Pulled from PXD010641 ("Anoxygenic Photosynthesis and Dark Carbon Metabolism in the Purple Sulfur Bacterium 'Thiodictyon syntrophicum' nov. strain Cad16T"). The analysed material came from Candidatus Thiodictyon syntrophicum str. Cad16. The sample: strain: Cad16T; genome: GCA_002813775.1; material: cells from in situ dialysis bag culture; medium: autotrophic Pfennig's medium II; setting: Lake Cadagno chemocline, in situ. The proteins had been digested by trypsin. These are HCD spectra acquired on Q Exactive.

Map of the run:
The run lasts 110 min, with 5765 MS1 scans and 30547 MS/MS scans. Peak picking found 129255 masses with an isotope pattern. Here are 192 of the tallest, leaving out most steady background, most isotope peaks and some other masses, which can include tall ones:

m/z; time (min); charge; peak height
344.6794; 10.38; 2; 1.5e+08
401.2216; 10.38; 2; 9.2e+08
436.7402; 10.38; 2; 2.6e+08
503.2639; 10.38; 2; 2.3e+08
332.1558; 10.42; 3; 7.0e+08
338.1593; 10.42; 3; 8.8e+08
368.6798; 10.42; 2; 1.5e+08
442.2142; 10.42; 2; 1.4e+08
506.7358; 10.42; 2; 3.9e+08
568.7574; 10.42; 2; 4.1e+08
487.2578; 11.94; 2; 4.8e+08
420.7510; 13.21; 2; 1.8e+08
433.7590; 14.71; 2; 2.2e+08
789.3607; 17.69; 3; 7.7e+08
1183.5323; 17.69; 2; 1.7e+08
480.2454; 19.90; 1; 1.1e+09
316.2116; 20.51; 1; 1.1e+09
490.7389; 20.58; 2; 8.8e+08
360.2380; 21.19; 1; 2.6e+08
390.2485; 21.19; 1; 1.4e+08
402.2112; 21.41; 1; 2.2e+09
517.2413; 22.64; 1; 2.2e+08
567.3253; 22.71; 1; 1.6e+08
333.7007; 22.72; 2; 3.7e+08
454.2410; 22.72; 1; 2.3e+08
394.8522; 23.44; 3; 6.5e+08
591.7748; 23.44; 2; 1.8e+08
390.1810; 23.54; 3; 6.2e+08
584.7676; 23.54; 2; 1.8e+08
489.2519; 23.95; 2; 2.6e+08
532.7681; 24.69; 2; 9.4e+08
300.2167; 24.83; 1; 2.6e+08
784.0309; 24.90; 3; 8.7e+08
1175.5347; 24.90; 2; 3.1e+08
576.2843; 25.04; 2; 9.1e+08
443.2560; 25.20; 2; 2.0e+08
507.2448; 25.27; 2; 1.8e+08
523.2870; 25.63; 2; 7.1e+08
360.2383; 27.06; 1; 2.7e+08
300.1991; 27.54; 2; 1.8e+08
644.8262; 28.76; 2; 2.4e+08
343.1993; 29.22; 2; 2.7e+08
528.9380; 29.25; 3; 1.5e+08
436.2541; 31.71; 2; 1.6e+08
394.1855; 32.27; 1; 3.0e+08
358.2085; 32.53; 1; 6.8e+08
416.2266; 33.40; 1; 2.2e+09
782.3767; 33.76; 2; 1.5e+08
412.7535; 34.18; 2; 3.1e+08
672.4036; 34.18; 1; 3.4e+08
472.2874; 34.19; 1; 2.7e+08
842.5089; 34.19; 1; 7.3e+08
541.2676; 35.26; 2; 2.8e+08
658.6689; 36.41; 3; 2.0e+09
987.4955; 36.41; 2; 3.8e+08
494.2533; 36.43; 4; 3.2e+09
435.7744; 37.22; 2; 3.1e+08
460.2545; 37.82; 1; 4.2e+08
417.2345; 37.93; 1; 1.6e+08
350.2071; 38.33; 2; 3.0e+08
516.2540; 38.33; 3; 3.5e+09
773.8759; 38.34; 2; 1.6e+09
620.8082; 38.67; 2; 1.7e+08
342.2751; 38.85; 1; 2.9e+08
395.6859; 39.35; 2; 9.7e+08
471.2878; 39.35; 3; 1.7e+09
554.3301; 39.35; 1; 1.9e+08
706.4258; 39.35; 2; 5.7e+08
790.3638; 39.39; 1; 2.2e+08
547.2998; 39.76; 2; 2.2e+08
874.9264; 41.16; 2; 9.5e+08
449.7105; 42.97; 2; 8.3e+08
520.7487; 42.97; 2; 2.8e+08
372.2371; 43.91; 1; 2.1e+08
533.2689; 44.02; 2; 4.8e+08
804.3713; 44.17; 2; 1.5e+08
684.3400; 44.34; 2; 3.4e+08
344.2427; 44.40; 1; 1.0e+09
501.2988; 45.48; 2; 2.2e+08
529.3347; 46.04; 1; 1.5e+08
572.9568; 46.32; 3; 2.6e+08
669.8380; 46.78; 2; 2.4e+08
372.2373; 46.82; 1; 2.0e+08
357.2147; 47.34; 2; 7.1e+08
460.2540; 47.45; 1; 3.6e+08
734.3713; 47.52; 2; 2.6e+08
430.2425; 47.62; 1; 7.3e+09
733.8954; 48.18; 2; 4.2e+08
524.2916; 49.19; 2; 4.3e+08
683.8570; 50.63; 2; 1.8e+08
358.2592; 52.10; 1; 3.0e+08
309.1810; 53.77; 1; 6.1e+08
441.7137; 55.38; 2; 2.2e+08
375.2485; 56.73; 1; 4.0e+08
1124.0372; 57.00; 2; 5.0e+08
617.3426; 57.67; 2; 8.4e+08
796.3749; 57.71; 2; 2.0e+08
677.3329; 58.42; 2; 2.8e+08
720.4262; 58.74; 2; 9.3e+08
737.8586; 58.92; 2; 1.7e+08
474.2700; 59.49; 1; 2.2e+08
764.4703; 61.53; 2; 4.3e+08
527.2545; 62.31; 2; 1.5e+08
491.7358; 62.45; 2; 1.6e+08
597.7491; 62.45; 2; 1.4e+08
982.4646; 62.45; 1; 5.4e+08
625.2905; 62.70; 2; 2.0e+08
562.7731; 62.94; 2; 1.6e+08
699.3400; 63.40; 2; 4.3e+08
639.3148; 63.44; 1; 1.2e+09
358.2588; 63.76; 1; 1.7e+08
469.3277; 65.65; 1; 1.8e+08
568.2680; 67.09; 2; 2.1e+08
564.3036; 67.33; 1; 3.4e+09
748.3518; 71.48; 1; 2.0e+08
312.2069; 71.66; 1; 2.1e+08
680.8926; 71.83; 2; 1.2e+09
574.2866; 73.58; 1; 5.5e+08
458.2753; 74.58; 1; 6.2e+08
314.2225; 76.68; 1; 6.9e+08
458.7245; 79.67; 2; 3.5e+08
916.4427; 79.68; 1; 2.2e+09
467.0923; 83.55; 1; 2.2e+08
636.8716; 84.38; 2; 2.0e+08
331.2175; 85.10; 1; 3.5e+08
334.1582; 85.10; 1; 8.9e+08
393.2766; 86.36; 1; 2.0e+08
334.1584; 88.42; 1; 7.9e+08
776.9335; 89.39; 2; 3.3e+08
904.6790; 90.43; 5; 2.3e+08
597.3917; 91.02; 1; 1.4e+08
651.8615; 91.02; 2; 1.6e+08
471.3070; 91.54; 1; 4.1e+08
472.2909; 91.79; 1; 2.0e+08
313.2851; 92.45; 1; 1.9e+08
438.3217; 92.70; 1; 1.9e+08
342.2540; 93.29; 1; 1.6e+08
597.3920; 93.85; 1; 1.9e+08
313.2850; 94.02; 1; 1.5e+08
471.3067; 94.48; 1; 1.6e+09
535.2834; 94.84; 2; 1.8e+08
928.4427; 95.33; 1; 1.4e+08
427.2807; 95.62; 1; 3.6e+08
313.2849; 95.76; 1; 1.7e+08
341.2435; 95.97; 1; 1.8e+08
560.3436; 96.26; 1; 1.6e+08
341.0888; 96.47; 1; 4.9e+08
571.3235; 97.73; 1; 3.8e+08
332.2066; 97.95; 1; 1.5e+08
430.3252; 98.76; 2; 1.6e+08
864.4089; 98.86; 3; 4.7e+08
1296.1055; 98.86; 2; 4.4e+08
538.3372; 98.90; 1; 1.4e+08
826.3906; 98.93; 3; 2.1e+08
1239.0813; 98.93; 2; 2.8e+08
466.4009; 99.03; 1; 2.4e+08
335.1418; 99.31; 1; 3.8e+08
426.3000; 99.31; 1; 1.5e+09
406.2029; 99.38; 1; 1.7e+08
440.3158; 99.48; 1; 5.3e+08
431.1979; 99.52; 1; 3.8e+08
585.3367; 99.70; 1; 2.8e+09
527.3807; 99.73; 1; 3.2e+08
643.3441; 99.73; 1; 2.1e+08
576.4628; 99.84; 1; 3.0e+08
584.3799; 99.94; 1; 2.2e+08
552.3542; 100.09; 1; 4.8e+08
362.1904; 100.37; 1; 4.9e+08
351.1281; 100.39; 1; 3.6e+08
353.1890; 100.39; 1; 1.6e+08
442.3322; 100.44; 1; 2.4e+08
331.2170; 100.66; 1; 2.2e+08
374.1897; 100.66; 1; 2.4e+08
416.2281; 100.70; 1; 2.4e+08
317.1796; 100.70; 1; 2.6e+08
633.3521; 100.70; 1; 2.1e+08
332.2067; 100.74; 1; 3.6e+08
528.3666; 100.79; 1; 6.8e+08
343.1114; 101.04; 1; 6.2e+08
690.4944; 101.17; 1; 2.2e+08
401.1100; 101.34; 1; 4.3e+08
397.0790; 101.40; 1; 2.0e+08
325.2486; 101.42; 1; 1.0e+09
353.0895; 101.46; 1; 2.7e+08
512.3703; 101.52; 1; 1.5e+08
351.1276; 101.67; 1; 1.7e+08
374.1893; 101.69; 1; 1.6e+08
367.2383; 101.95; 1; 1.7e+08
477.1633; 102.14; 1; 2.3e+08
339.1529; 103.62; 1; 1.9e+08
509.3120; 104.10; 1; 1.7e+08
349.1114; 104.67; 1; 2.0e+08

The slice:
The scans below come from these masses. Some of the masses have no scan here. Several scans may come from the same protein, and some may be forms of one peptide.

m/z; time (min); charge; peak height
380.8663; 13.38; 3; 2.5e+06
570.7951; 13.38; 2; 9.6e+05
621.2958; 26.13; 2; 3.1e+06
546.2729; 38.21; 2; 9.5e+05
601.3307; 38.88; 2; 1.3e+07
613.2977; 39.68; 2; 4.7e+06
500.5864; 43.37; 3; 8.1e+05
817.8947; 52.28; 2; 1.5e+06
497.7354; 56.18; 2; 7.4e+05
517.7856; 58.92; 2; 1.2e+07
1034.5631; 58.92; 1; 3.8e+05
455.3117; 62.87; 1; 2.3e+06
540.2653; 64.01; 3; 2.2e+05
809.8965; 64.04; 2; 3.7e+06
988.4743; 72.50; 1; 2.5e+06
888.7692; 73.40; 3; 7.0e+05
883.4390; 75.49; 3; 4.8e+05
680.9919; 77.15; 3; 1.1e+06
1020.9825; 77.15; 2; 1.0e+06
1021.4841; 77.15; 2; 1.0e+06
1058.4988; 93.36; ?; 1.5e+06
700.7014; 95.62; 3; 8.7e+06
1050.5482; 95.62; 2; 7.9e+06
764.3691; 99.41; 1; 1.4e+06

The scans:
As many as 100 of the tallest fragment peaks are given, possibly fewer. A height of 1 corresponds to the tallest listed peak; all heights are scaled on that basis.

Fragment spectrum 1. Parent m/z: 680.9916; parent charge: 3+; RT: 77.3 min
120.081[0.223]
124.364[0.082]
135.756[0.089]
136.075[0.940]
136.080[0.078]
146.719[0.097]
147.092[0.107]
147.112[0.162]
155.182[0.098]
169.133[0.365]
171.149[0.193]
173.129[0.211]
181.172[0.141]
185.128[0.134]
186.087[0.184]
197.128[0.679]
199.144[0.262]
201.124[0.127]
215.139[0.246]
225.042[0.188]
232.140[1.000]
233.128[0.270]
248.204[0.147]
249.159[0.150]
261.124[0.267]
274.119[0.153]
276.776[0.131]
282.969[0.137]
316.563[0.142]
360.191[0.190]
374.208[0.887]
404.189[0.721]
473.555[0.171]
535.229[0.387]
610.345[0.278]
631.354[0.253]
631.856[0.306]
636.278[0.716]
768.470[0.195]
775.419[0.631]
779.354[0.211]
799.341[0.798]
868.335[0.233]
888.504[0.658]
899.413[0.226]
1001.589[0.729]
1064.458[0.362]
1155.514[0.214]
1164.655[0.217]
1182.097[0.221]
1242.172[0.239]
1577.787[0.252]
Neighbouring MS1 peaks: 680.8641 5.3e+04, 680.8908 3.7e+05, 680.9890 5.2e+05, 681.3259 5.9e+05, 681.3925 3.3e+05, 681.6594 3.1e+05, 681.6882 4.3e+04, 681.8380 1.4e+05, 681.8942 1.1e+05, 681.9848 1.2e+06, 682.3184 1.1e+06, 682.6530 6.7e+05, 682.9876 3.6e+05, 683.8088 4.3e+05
First choice: SLGNIGLEETEVYTMGDGR
ID confidence: fairly confident
Protein: Gas vesicle protein GvpFL (THSYN_11800, A0A2K8UGS0, Candidatus Thiodictyon)
Peak identities: y2+ (232.140), imm Y (136.075), y7+ (799.341), y4+ (404.189), y6+ (636.278), y5+ (535.229), a2+ (173.129), b2+ (201.124)

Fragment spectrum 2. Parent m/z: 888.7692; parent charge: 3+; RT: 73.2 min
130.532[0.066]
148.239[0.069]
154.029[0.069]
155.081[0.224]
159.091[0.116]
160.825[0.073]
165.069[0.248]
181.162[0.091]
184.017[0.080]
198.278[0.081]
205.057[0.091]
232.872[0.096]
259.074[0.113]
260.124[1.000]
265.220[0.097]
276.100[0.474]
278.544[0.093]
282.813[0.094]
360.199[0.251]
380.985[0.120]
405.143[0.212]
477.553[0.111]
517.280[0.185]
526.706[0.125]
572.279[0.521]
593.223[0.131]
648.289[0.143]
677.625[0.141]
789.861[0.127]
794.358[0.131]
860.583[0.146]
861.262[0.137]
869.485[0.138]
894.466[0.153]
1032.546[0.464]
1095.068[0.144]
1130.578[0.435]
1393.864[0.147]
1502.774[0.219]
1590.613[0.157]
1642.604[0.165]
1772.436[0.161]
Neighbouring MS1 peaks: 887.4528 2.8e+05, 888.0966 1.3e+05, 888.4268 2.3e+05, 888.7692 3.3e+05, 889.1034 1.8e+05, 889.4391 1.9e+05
First choice: M[Oxidation]QEASQQTAAVGHYIYAIIPDQGR as its M+1 isotope
ID confidence: leaning
Lower-ranked matches: M[Oxidation]QEASQ[Deamidated]QTAAVGHYIYAIIPDQGR [doubtful]; M[Oxidation]QEASQQ[Deamidated]TAAVGHYIYAIIPDQGR [doubtful]
The extra dalton could be deamidation or an isotope peak.
Protein: Gas vesicle protein GvpFL (THSYN_11800, A0A2K8UGS0, Candidatus Thiodictyon)
Peak identities, assuming the first: y5+ (572.279), b2+ (276.100), y9+ (1032.546), y3+ (360.199), y13+ (1502.774), b3+ (405.143), y8+ (869.485), b2-NH3+ (259.074)

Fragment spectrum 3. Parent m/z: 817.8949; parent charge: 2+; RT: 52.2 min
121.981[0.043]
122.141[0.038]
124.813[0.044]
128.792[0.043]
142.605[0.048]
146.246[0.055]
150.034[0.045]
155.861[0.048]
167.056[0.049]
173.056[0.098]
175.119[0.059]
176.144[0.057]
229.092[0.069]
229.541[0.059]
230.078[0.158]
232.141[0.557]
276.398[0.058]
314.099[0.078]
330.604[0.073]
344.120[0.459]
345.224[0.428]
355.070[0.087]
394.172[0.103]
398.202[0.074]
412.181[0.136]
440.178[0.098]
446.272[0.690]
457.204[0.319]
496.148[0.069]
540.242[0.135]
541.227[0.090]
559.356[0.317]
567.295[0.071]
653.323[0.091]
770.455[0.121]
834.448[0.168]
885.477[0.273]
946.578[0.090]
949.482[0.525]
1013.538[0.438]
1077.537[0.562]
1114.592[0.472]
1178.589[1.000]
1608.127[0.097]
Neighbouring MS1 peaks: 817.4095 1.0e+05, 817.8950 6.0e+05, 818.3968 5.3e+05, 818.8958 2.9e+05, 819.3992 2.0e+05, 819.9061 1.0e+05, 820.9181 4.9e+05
First choice: DGGNLTQDQM[Oxidation]ITLGR
ID confidence: confident
Protein: Gas vesicle protein GvpFL (THSYN_11800, A0A2K8UGS0, Candidatus Thiodictyon)
Peak identities: y10+ (1178.589), y4+ (446.272), y9+ (1077.537), y2+ (232.141), y8+ (949.482), y10-CH4SO+ (1114.592), b4+ (344.120), y9-CH4SO+ (1013.538), y3+ (345.224), b5+ (457.204), y5+ (559.356), y8-CH4SO+ (885.477), y7+ (834.448), b3+ (230.078), b6-H2O+ (540.242), y7-CH4SO+ (770.455), b2+ (173.056), b5-NH3+ (440.178), b6-NH3+ (541.227), int GGN (229.092), y1+ (175.119)

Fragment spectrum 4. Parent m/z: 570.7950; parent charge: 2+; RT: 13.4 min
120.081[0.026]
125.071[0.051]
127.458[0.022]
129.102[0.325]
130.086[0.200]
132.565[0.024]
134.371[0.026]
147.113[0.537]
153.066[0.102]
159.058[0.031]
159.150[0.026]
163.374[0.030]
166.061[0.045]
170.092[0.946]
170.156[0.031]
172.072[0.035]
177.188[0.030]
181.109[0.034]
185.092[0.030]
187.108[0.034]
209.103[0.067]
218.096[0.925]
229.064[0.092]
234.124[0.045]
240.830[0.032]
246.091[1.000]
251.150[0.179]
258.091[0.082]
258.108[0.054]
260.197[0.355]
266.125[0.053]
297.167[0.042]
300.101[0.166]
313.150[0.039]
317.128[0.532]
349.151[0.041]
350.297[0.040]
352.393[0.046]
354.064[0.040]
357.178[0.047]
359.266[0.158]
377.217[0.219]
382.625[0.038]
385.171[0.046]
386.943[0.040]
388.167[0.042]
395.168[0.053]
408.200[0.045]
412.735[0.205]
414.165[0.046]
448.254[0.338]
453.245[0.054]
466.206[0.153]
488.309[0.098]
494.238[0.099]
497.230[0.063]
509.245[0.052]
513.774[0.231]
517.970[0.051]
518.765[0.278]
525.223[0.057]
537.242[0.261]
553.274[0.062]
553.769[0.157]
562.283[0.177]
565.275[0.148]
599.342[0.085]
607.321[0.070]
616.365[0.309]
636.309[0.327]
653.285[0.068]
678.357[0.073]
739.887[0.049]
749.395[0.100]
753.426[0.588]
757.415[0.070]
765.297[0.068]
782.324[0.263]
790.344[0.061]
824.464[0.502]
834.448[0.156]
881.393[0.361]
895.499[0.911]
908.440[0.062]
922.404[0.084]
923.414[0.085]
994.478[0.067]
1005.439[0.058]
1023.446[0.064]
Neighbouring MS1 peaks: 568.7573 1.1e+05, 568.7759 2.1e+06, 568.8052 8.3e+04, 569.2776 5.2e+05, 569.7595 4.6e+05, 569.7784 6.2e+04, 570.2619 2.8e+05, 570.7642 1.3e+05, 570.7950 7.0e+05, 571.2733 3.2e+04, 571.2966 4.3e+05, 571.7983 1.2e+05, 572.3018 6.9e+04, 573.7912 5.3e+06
First choice: NMAAHQEVLK
ID confidence: confident
Protein: Gas vesicle protein GvpFL (THSYN_11800, A0A2K8UGS0, Candidatus Thiodictyon)
Peak identities: b2+ (246.091), a2+ (218.096), y8+ (895.499), y6+ (753.426), y1+ (147.113), b3+ (317.128), y7+ (824.464), b8+ (881.393), y2+ (260.197), y8++ (448.254), y1-H2O+ (129.102), y5+ (616.365), b7+ (782.324), y9++ (513.774), y6++ (377.217), y7++ (412.735), y1-NH3+ (130.086), p-NH3++ (562.283), b3-NH3+ (300.101), y3+ (359.266), int AHQE (466.206), int HQEV (494.238), y4+ (488.309), b2-NH3+ (229.064), y5-NH3+ (599.342), b6+ (653.285), b7-NH3+ (765.297), int AH (209.103), b9+ (994.478), a5+ (497.230), b5+ (525.223), int QE (258.108), int HQ (266.125), int HQE (395.168), int QEV (357.178), int AAHQ (408.200), b4+ (388.167), int AH-CO (181.109)

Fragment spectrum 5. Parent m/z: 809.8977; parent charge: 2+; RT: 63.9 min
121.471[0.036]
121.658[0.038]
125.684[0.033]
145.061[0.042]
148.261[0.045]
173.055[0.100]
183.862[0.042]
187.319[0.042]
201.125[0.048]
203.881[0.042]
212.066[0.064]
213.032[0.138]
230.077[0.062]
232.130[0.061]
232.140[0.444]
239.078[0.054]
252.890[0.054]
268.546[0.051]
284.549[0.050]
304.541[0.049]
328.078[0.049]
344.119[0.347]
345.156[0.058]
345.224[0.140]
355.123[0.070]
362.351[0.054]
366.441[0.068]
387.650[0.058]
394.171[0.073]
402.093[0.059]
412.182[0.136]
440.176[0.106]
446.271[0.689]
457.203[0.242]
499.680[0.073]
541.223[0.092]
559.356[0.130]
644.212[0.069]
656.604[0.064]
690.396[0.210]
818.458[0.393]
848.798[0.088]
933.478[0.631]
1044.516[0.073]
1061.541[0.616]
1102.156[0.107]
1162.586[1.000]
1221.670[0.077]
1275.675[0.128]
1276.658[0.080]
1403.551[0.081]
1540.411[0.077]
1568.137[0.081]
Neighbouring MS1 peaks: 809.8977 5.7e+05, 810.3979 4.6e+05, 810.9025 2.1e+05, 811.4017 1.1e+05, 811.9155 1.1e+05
Relative to scan 3, this peptide measures about 15.99 Da lighter. Recurring here: scan 3's b2+, b3+, b4+, b5+, y2+, y3+, y4+ and y5+. Shifted by that mass: scan 3's y7+ to 818.458, y8+ to 933.478, y9+ to 1061.541, y10+ to 1162.586.
First choice: DGGNLTQDQMITLGR
ID confidence: confident
Protein: Gas vesicle protein GvpFL (THSYN_11800, A0A2K8UGS0, Candidatus Thiodictyon)
Peak identities: y10+ (1162.586), y4+ (446.271), y8+ (933.478), y9+ (1061.541), y2+ (232.140), y7+ (818.458), b4+ (344.119), b5+ (457.203), y6+ (690.396), y3+ (345.224), y5+ (559.356), y11+ (1275.675), b5-NH3+ (440.176), b2+ (173.055), b6-NH3+ (541.223), y9-NH3+ (1044.516), b3-H2O+ (212.066), b3+ (230.077), a2+ (145.061)

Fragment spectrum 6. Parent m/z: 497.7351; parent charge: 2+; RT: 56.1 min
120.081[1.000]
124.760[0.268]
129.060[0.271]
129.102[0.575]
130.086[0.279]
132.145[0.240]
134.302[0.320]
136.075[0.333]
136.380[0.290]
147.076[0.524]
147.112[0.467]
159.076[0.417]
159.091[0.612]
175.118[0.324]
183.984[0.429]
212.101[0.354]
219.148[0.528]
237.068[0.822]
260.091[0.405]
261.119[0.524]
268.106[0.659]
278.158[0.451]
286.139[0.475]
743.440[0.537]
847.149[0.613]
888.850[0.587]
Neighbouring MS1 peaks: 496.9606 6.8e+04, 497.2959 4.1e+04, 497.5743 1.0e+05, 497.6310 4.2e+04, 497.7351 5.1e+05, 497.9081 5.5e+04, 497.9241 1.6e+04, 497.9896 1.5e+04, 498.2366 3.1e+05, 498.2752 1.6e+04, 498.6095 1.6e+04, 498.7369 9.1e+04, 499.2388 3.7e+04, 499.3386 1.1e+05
First choice: unassigned

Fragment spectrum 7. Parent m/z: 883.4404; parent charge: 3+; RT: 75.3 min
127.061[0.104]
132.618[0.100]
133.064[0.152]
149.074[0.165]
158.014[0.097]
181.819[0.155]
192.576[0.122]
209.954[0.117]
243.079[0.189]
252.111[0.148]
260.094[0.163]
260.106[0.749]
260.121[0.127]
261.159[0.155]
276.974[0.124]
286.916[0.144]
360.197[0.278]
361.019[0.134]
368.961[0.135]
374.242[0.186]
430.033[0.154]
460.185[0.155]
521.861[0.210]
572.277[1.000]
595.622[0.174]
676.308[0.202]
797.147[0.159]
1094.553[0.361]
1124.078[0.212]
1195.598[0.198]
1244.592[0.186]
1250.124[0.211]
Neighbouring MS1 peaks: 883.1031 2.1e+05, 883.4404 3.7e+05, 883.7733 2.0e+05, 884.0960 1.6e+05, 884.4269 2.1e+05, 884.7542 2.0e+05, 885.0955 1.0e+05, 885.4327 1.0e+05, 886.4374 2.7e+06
First choice: MQEASQQTAAVGHYIYAIIPDQGR as its M+1 isotope
ID confidence: tentative
Protein: Gas vesicle protein GvpFL (THSYN_11800, A0A2K8UGS0, Candidatus Thiodictyon), if the peptide is right
Peak identities: y5+ (572.277), b2+ (260.106), y20++ (1094.553), y3+ (360.197), y23-NH3++ (1250.124), b2-NH3+ (243.079), b4+ (460.185)

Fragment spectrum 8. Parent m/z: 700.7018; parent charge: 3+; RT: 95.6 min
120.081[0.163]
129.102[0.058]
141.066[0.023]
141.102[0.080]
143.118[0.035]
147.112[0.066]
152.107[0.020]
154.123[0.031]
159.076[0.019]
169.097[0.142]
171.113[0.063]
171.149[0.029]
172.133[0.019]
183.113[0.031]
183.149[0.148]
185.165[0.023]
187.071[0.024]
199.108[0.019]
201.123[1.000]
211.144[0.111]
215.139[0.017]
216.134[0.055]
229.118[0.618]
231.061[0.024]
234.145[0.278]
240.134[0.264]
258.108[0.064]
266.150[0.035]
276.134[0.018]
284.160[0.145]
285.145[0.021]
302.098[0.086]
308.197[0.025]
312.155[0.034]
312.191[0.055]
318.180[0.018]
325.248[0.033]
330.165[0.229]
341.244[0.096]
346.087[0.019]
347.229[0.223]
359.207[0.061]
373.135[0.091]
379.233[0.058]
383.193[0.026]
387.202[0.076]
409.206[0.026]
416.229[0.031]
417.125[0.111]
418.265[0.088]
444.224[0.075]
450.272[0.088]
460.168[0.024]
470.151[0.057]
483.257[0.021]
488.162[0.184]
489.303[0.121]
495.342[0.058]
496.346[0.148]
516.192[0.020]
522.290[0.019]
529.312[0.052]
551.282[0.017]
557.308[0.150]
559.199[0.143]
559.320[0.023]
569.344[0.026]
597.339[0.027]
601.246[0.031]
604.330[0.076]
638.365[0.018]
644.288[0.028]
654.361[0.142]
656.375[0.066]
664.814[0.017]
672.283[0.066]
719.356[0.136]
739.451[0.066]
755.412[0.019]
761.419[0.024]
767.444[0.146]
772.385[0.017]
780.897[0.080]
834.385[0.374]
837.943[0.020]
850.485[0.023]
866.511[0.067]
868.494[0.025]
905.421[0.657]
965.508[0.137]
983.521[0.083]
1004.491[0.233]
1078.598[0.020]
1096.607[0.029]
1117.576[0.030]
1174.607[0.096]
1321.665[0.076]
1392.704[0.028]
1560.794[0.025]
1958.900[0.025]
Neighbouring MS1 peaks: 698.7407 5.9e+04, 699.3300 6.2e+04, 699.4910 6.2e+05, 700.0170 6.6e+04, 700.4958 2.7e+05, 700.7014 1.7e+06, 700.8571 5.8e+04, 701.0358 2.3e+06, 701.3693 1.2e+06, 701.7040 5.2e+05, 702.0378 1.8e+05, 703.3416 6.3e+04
First choice: DLTPLPAAFGLVADDDAAISK
ID confidence: confident
Protein: Gas vesicle protein GvpFL (THSYN_11800, A0A2K8UGS0, Candidatus Thiodictyon)
Peak identities: a2+ (201.123), y9+ (905.421), b2+ (229.118), y8+ (834.385), y2+ (234.145), int PAA (240.134), y10+ (1004.491), b3+ (330.165), y3+ (347.229), imm F (120.081), int PAAFGL (557.308), int PL-CO (183.149), int PA (169.097), b10-H2O+ (965.508), y7+ (719.356), y5+ (489.303), int PL (211.144), int ADDD (417.125), int DDAA (373.135), y4+ (418.265), int PLPAA (450.272), int ADD (302.098), b10+ (983.521), int PA-CO (141.102), y16++ (780.897), y6+ (604.330), y13+ (1321.665), int PAAF (387.202), int PAAFG (444.224), y1+ (147.112), int DAA (258.108), int GL (171.113), int PLPA (379.233), y1-H2O+ (129.102), int LTP (312.191), y2-H2O+ (216.134), int GL-CO (143.118), b3-H2O+ (312.155), y11+ (1117.576), b11+ (1096.607), y14+ (1392.704), int PLPAAF (597.339), b4-H2O+ (409.206), int PLP (308.197), y16+ (1560.794), int AD (187.071), b8-H2O+ (761.419), int DD (231.061), b11-H2O+ (1078.598), int TP (199.108), int DDD (346.087), int AD-CO (159.076), b5-H2O+ (522.290), int AFG (276.134), int FGL (318.180), int LT (215.139), y16-NH3++ (772.385)

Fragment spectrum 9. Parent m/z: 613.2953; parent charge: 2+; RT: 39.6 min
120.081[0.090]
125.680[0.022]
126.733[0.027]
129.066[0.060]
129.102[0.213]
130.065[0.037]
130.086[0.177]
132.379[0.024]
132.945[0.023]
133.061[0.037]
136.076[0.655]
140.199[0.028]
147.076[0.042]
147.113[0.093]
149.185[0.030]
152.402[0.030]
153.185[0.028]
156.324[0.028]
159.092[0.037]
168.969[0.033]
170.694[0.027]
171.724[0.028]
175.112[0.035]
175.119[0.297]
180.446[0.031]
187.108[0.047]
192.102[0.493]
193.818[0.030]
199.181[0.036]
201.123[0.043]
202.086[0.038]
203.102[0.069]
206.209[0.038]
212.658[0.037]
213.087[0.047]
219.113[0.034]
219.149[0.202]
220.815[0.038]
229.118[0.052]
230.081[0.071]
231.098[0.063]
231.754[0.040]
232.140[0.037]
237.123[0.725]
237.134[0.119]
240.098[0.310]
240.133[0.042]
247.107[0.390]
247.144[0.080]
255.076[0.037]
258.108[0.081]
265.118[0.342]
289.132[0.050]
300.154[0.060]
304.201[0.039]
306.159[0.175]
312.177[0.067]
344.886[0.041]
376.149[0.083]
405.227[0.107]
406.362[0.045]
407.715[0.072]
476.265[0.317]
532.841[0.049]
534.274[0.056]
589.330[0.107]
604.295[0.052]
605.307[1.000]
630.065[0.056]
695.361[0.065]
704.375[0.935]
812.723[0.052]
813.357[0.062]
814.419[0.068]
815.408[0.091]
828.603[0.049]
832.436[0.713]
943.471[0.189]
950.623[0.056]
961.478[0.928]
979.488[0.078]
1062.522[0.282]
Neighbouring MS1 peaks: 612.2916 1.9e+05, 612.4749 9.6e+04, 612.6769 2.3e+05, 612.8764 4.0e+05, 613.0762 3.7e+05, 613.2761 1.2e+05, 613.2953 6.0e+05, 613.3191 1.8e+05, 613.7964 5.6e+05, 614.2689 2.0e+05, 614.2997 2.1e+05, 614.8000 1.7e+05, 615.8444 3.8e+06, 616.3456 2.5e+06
First choice: YTEQVEAVMR
ID confidence: confident
Protein: Gas vesicle protein GvpFL (THSYN_11800, A0A2K8UGS0, Candidatus Thiodictyon)
Peak identities: y5+ (605.307), y6+ (704.375), y8+ (961.478), a2+ (237.123), y7+ (832.436), imm Y (136.076), b2-H2O+ (247.107), b2+ (265.118), y4+ (476.265), int EQ-H2O (240.098), y1+ (175.119), y9+ (1062.522), y8-H2O+ (943.471), y2+ (306.159), y3+ (405.227), y7-NH3+ (815.408), b3-H2O+ (376.149), int EQ (258.108), y7-H2O++ (407.715), int TE-CO (203.102), y7-H2O+ (814.419), int TE (231.098), int VEA (300.154), int VE (229.118), p-H2O++ (604.295), y2-NH3+ (289.132), int TE-H2O (213.087), int VE-CO (201.123)

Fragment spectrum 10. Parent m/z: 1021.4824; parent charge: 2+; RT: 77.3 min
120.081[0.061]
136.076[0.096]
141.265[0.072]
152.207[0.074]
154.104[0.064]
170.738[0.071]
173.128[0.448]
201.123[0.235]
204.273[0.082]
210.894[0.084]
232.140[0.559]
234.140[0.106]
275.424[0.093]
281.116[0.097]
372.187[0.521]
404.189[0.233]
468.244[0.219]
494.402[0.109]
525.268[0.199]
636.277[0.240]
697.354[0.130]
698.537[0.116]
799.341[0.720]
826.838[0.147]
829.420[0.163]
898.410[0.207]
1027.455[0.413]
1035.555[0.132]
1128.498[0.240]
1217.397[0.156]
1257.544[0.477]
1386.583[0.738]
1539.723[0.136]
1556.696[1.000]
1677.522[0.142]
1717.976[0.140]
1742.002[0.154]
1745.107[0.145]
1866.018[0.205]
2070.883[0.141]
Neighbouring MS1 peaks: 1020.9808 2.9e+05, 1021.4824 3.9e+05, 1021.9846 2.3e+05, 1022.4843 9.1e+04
First choice: SLGNIGLEETEVYTMGDGR as its M+1 isotope
ID confidence: confident
Protein: Gas vesicle protein GvpFL (THSYN_11800, A0A2K8UGS0, Candidatus Thiodictyon)
Peak identities: y14+ (1556.696), y12+ (1386.583), y7+ (799.341), y2+ (232.140), b4+ (372.187), y11+ (1257.544), a2+ (173.128), y9+ (1027.455), y10+ (1128.498), y6+ (636.277), b2+ (201.123), y4+ (404.189), b5-NH3+ (468.244), y8+ (898.410), b6-NH3+ (525.268), imm Y (136.076)

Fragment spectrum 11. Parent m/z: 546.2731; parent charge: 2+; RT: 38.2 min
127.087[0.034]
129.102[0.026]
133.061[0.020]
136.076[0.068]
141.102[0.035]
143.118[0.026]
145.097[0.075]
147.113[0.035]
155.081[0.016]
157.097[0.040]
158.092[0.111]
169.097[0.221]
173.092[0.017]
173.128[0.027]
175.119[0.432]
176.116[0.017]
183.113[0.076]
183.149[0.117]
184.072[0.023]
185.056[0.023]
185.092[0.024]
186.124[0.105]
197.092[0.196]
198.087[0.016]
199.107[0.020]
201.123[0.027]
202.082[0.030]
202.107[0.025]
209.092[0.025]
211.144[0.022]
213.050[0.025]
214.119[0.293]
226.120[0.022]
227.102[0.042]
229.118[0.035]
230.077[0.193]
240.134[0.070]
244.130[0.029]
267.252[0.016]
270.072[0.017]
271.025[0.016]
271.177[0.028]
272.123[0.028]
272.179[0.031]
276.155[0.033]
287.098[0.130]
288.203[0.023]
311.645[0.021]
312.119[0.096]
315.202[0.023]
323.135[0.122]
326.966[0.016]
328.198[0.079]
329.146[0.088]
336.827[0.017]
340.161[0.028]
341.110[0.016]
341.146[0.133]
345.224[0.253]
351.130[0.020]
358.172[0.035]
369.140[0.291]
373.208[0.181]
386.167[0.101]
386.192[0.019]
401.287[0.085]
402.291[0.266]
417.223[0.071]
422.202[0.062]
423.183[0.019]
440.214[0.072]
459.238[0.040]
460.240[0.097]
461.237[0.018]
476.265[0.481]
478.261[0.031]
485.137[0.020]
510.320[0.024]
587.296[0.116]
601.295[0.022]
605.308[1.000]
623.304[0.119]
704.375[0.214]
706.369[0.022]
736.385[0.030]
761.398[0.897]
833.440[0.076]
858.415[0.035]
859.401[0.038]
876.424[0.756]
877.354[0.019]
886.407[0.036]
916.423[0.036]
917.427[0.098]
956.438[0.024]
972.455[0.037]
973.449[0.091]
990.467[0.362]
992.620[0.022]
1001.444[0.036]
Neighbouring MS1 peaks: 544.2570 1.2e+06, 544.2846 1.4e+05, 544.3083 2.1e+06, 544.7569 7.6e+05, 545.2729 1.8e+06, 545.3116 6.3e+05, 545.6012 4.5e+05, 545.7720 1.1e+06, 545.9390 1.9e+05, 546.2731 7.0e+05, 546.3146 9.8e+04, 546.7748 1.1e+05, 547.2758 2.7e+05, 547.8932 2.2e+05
First choice: VNDGVEMGLR as its M+2 isotope
ID confidence: confident
Protein: Gas vesicle protein GvpFL (THSYN_11800, A0A2K8UGS0, Candidatus Thiodictyon)
Peak identities: y5+ (605.308), y7+ (761.398), y8+ (876.424), y4+ (476.265), y1+ (175.119), y9+ (990.467), b2+ (214.119), b4-NH3+ (369.140), y3+ (345.224), y6+ (704.375), b2-NH3+ (197.092), int ND (230.077), int NDG (287.098), y5-H2O+ (587.296), y1-NH3+ (158.092), a2+ (186.124), b4+ (386.167), b3-NH3+ (312.119), y9-NH3+ (973.449), b3+ (329.146), y3-NH3+ (328.198), int GV (157.097), y4-NH3+ (459.238), y8-NH3+ (859.401), y9-H2O+ (972.455), a4+ (358.172), y8-H2O+ (858.415), int VE (229.118), int ND-CO (202.082), int DGV (272.123), y2-NH3+ (271.177), int VE-CO (201.123), int GV-CO (129.102), y2+ (288.203)

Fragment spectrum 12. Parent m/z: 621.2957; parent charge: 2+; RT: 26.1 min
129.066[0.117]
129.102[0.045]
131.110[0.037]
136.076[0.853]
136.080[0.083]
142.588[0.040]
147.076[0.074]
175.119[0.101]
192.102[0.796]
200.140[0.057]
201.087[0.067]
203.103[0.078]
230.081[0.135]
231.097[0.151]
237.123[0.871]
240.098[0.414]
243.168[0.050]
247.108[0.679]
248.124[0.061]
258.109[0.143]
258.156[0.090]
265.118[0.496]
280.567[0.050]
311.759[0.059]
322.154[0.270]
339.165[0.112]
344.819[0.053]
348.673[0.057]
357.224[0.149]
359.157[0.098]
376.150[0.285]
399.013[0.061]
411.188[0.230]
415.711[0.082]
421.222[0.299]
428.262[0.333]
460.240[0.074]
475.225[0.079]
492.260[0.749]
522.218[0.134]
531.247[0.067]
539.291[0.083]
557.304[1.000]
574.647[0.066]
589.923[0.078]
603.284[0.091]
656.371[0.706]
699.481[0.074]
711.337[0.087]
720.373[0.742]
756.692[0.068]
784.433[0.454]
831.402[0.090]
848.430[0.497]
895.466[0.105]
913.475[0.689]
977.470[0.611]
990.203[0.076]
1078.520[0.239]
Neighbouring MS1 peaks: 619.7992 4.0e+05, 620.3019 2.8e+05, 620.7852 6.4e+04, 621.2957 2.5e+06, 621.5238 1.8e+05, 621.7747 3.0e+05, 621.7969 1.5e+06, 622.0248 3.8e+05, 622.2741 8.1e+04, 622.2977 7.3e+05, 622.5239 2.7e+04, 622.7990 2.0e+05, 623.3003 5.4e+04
Against scan 9, the neutral mass is about 16.00 Da heavier. The peaks in common include that scan's b2+ and y1+. Moved by the same mass: that scan's y2+ to 322.154, y3+ to 421.222, y4+ to 492.260, y6+ to 720.373, y7+ to 848.430.
First choice: YTEQVEAVM[Oxidation]R
ID confidence: confident
Protein: Gas vesicle protein GvpFL (THSYN_11800, A0A2K8UGS0, Candidatus Thiodictyon)
Peak identities: y5-CH4SO+ (557.304), a2+ (237.123), imm Y (136.076), y4+ (492.260), y6+ (720.373), y6-CH4SO+ (656.371), y8-CH4SO+ (913.475), b2-H2O+ (247.108), y8+ (977.470), y7+ (848.430), b2+ (265.118), y7-CH4SO+ (784.433), int EQ-H2O (240.098), y4-CH4SO+ (428.262), y3+ (421.222), b3-H2O+ (376.150), y2+ (322.154), y9+ (1078.520), int TE (231.097), y3-CH4SO+ (357.224), int EQ (258.109), b4+ (522.218), y1+ (175.119), int TEQ (359.157), y2-CH4SO+ (258.156), y7-NH3+ (831.402), y7-H2O++ (415.711), int TE-CO (203.103), int EA (201.087), y9-NH3++ (531.247)

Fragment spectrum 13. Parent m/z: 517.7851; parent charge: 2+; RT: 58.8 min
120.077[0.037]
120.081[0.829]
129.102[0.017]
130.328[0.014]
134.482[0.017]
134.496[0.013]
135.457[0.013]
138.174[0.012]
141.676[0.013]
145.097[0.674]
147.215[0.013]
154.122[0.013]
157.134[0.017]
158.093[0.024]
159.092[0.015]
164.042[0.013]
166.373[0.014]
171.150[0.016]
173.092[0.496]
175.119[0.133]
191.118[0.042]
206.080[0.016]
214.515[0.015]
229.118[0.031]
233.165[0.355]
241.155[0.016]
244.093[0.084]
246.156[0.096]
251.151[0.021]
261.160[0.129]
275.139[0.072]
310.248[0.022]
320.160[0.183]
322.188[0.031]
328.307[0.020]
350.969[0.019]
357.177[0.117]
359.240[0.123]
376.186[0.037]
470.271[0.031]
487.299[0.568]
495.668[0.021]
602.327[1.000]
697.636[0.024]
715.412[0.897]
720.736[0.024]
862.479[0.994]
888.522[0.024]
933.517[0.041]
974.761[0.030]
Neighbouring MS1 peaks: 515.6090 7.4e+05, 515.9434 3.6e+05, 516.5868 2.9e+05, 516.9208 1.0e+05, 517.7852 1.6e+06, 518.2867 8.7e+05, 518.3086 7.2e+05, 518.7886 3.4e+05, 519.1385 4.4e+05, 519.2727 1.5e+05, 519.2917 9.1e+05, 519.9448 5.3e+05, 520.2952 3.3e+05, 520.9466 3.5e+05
First choice: TAFLDQLAR
ID confidence: confident
Protein: Gas vesicle protein GvpFL (THSYN_11800, A0A2K8UGS0, Candidatus Thiodictyon)
Peak identities: y5+ (602.327), y7+ (862.479), y6+ (715.412), imm F (120.081), a2+ (145.097), y4+ (487.299), b2+ (173.092), int FL-CO (233.165), b3+ (320.160), y1+ (175.119), int FL (261.160), y3+ (359.240), int LDQ (357.177), y2+ (246.156), int DQ (244.093), y8+ (933.517), int FLD (376.186), y4-NH3+ (470.271), int LD (229.118), y1-NH3+ (158.093)

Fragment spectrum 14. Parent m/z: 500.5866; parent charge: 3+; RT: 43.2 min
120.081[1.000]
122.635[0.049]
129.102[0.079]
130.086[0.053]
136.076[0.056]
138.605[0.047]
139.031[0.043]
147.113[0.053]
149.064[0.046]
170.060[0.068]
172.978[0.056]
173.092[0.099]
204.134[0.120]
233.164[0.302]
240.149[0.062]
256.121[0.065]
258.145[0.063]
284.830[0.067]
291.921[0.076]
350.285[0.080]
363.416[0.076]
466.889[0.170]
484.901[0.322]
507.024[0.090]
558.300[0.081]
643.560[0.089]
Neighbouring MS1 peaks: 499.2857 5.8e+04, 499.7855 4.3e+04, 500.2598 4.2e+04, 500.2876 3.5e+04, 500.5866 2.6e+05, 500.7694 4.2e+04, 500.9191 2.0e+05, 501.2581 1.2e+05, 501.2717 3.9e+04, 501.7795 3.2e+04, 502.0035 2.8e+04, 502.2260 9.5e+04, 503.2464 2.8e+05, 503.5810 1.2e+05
First choice: unidentified

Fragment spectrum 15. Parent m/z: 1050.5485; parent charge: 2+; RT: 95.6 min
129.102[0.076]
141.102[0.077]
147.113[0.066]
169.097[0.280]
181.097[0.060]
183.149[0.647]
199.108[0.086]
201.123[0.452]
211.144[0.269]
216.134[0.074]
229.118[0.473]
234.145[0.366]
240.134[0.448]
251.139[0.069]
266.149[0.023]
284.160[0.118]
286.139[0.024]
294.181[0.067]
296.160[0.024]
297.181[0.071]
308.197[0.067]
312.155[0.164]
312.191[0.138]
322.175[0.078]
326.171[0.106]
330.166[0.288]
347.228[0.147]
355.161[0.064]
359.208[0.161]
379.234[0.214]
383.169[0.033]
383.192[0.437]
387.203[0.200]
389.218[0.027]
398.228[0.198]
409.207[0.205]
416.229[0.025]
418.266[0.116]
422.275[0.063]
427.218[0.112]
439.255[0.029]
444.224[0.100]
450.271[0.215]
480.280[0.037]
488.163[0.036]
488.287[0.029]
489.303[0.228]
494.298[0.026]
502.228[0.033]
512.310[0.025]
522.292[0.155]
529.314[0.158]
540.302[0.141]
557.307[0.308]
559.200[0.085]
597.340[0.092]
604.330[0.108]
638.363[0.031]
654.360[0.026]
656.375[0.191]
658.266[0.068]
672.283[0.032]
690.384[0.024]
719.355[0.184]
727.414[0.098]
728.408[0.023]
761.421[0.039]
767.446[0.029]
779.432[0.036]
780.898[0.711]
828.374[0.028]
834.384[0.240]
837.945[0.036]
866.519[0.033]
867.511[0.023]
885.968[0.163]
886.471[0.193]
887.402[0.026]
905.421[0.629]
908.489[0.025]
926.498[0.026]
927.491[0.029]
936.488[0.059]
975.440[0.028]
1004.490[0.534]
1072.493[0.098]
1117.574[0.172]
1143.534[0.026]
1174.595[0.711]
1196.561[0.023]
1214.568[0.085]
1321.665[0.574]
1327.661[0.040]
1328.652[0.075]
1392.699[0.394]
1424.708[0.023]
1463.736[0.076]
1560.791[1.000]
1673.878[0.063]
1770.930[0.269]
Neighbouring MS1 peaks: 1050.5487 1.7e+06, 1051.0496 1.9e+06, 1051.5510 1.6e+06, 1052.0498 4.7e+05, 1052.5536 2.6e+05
The same neutral mass as scan 8, at another charge and at about the same time. Shared peaks include scan 8's y8+, y9+, y10+, y11+, y13+, y14+, y16+ and y16++.
First choice: DLTPLPAAFGLVADDDAAISK
ID confidence: confident
Protein: Gas vesicle protein GvpFL (THSYN_11800, A0A2K8UGS0, Candidatus Thiodictyon)
Peak identities: y16+ (1560.791), y12+ (1174.595), y16++ (780.898), int PL-CO (183.149), y9+ (905.421), y13+ (1321.665), y10+ (1004.490), b2+ (229.118), a2+ (201.123), int PAA (240.134), y14+ (1392.699), y2+ (234.145), int PAAFGL (557.307), b3+ (330.166), int PA (169.097), y18+ (1770.930), int PL (211.144), y8+ (834.384), y5+ (489.303), int PLPAA (450.271), int PLPA (379.234), b4-H2O+ (409.207), int PAAF (387.203), y18++ iso1 (886.471), y7+ (719.355), y11+ (1117.574), b3-H2O+ (312.155), y18++ (885.968), b5-H2O+ (522.292), y3+ (347.228), b5+ (540.302), int LTP (312.191), y4+ (418.266), b4+ (427.218), y6+ (604.330), int PAAFG (444.224), int PLPAAF (597.340), int TP (199.108), int PA-CO (141.102), y15+ (1463.736), y1-H2O+ (129.102), y2-H2O+ (216.134), int LTP-H2O (294.181), int PLP (308.197), y1+ (147.113), y17+ (1673.878), int TP-H2O (181.097), y19++ (936.488), b8-H2O+ (761.421), b8+ (779.432), y19-H2O++ (927.491), int AFGL (389.218), y9-H2O+ (887.402), b9+ (926.498), b9-H2O+ (908.489), a5+ (512.310), b7-H2O+ (690.384), int VAD (286.139)

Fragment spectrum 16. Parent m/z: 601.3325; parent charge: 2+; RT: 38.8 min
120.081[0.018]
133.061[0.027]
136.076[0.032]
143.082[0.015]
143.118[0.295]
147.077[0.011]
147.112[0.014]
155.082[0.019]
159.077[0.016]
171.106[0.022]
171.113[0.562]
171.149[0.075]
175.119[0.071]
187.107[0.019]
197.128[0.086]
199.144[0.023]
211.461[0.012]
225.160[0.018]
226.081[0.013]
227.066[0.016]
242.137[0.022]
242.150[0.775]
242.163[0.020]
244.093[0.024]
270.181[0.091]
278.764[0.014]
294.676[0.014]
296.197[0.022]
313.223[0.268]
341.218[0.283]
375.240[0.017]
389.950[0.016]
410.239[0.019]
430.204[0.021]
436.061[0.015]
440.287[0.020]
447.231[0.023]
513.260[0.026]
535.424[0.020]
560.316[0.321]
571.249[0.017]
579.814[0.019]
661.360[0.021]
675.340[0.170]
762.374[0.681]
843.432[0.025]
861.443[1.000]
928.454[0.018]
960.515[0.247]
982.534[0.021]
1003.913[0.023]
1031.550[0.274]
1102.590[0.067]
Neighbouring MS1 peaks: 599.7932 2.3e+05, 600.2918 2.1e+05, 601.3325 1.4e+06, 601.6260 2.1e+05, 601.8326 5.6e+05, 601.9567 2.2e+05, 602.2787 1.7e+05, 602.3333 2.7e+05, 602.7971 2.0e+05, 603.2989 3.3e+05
First choice: VAAVVSDLNSAR
ID confidence: confident
Protein: Gas vesicle protein GvpFL (THSYN_11800, A0A2K8UGS0, Candidatus Thiodictyon)
Peak identities: y8+ (861.443), b3+ (242.150), y7+ (762.374), b2+ (171.113), y5+ (560.316), a2+ (143.118), b4+ (341.218), y10+ (1031.550), a4+ (313.223), y9+ (960.515), y6+ (675.340), int AVV (270.181), int VV-CO (171.149), y1+ (175.119), y11+ (1102.590), y8-H2O+ (843.432), int VV (199.144), y4+ (447.231), y4-NH3+ (430.204), b5+ (440.287), int VS (187.107), int SA (159.077), int AA (143.082)

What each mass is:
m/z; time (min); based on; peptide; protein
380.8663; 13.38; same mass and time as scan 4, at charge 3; NMAAHQEVLK; Gas vesicle protein GvpFL (A0A2K8UGS0)
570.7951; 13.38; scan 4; NMAAHQEVLK; Gas vesicle protein GvpFL (A0A2K8UGS0)
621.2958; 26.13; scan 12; YTEQVEAVM[Oxidation]R; Gas vesicle protein GvpFL (A0A2K8UGS0)
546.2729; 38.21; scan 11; VNDGVEMGLR as its M+2 isotope; Gas vesicle protein GvpFL (A0A2K8UGS0)
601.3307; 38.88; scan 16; VAAVVSDLNSAR; Gas vesicle protein GvpFL (A0A2K8UGS0)
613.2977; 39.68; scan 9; YTEQVEAVMR; Gas vesicle protein GvpFL (A0A2K8UGS0)
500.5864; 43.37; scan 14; unknown; -
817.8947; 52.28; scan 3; DGGNLTQDQM[Oxidation]ITLGR; Gas vesicle protein GvpFL (A0A2K8UGS0)
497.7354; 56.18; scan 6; unknown; -
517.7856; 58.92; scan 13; TAFLDQLAR; Gas vesicle protein GvpFL (A0A2K8UGS0)
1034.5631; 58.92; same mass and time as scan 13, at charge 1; TAFLDQLAR; Gas vesicle protein GvpFL (A0A2K8UGS0)
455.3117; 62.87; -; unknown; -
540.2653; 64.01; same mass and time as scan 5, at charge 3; DGGNLTQDQMITLGR; Gas vesicle protein GvpFL (A0A2K8UGS0)
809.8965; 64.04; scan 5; DGGNLTQDQMITLGR; Gas vesicle protein GvpFL (A0A2K8UGS0)
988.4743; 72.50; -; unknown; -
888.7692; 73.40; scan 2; M[Oxidation]QEASQQTAAVGHYIYAIIPDQGR as its M+1 isotope (uncertain); Gas vesicle protein GvpFL (A0A2K8UGS0)
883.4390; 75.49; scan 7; MQEASQQTAAVGHYIYAIIPDQGR as its M+1 isotope (uncertain); Gas vesicle protein GvpFL (A0A2K8UGS0), if the peptide is right
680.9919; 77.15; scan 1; SLGNIGLEETEVYTMGDGR; Gas vesicle protein GvpFL (A0A2K8UGS0)
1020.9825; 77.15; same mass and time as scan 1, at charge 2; SLGNIGLEETEVYTMGDGR; Gas vesicle protein GvpFL (A0A2K8UGS0)
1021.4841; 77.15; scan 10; SLGNIGLEETEVYTMGDGR as its M+1 isotope; Gas vesicle protein GvpFL (A0A2K8UGS0)
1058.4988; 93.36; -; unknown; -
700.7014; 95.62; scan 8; DLTPLPAAFGLVADDDAAISK; Gas vesicle protein GvpFL (A0A2K8UGS0)
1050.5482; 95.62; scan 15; DLTPLPAAFGLVADDDAAISK; Gas vesicle protein GvpFL (A0A2K8UGS0)
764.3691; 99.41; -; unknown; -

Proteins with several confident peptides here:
- Scans 1, 2, 3, 4, 5, 8, 9, 10, 11, 12, 13, 15 and 16: 9 peptides of Gas vesicle protein GvpFL (THSYN_11800, A0A2K8UGS0, Candidatus Thiodictyon). These scans cover residues 1-24, 26-56, 63-72, 77-97, 104-122, 151-165 and 178-187 of its 254 residues. Scan 7 may belong here too.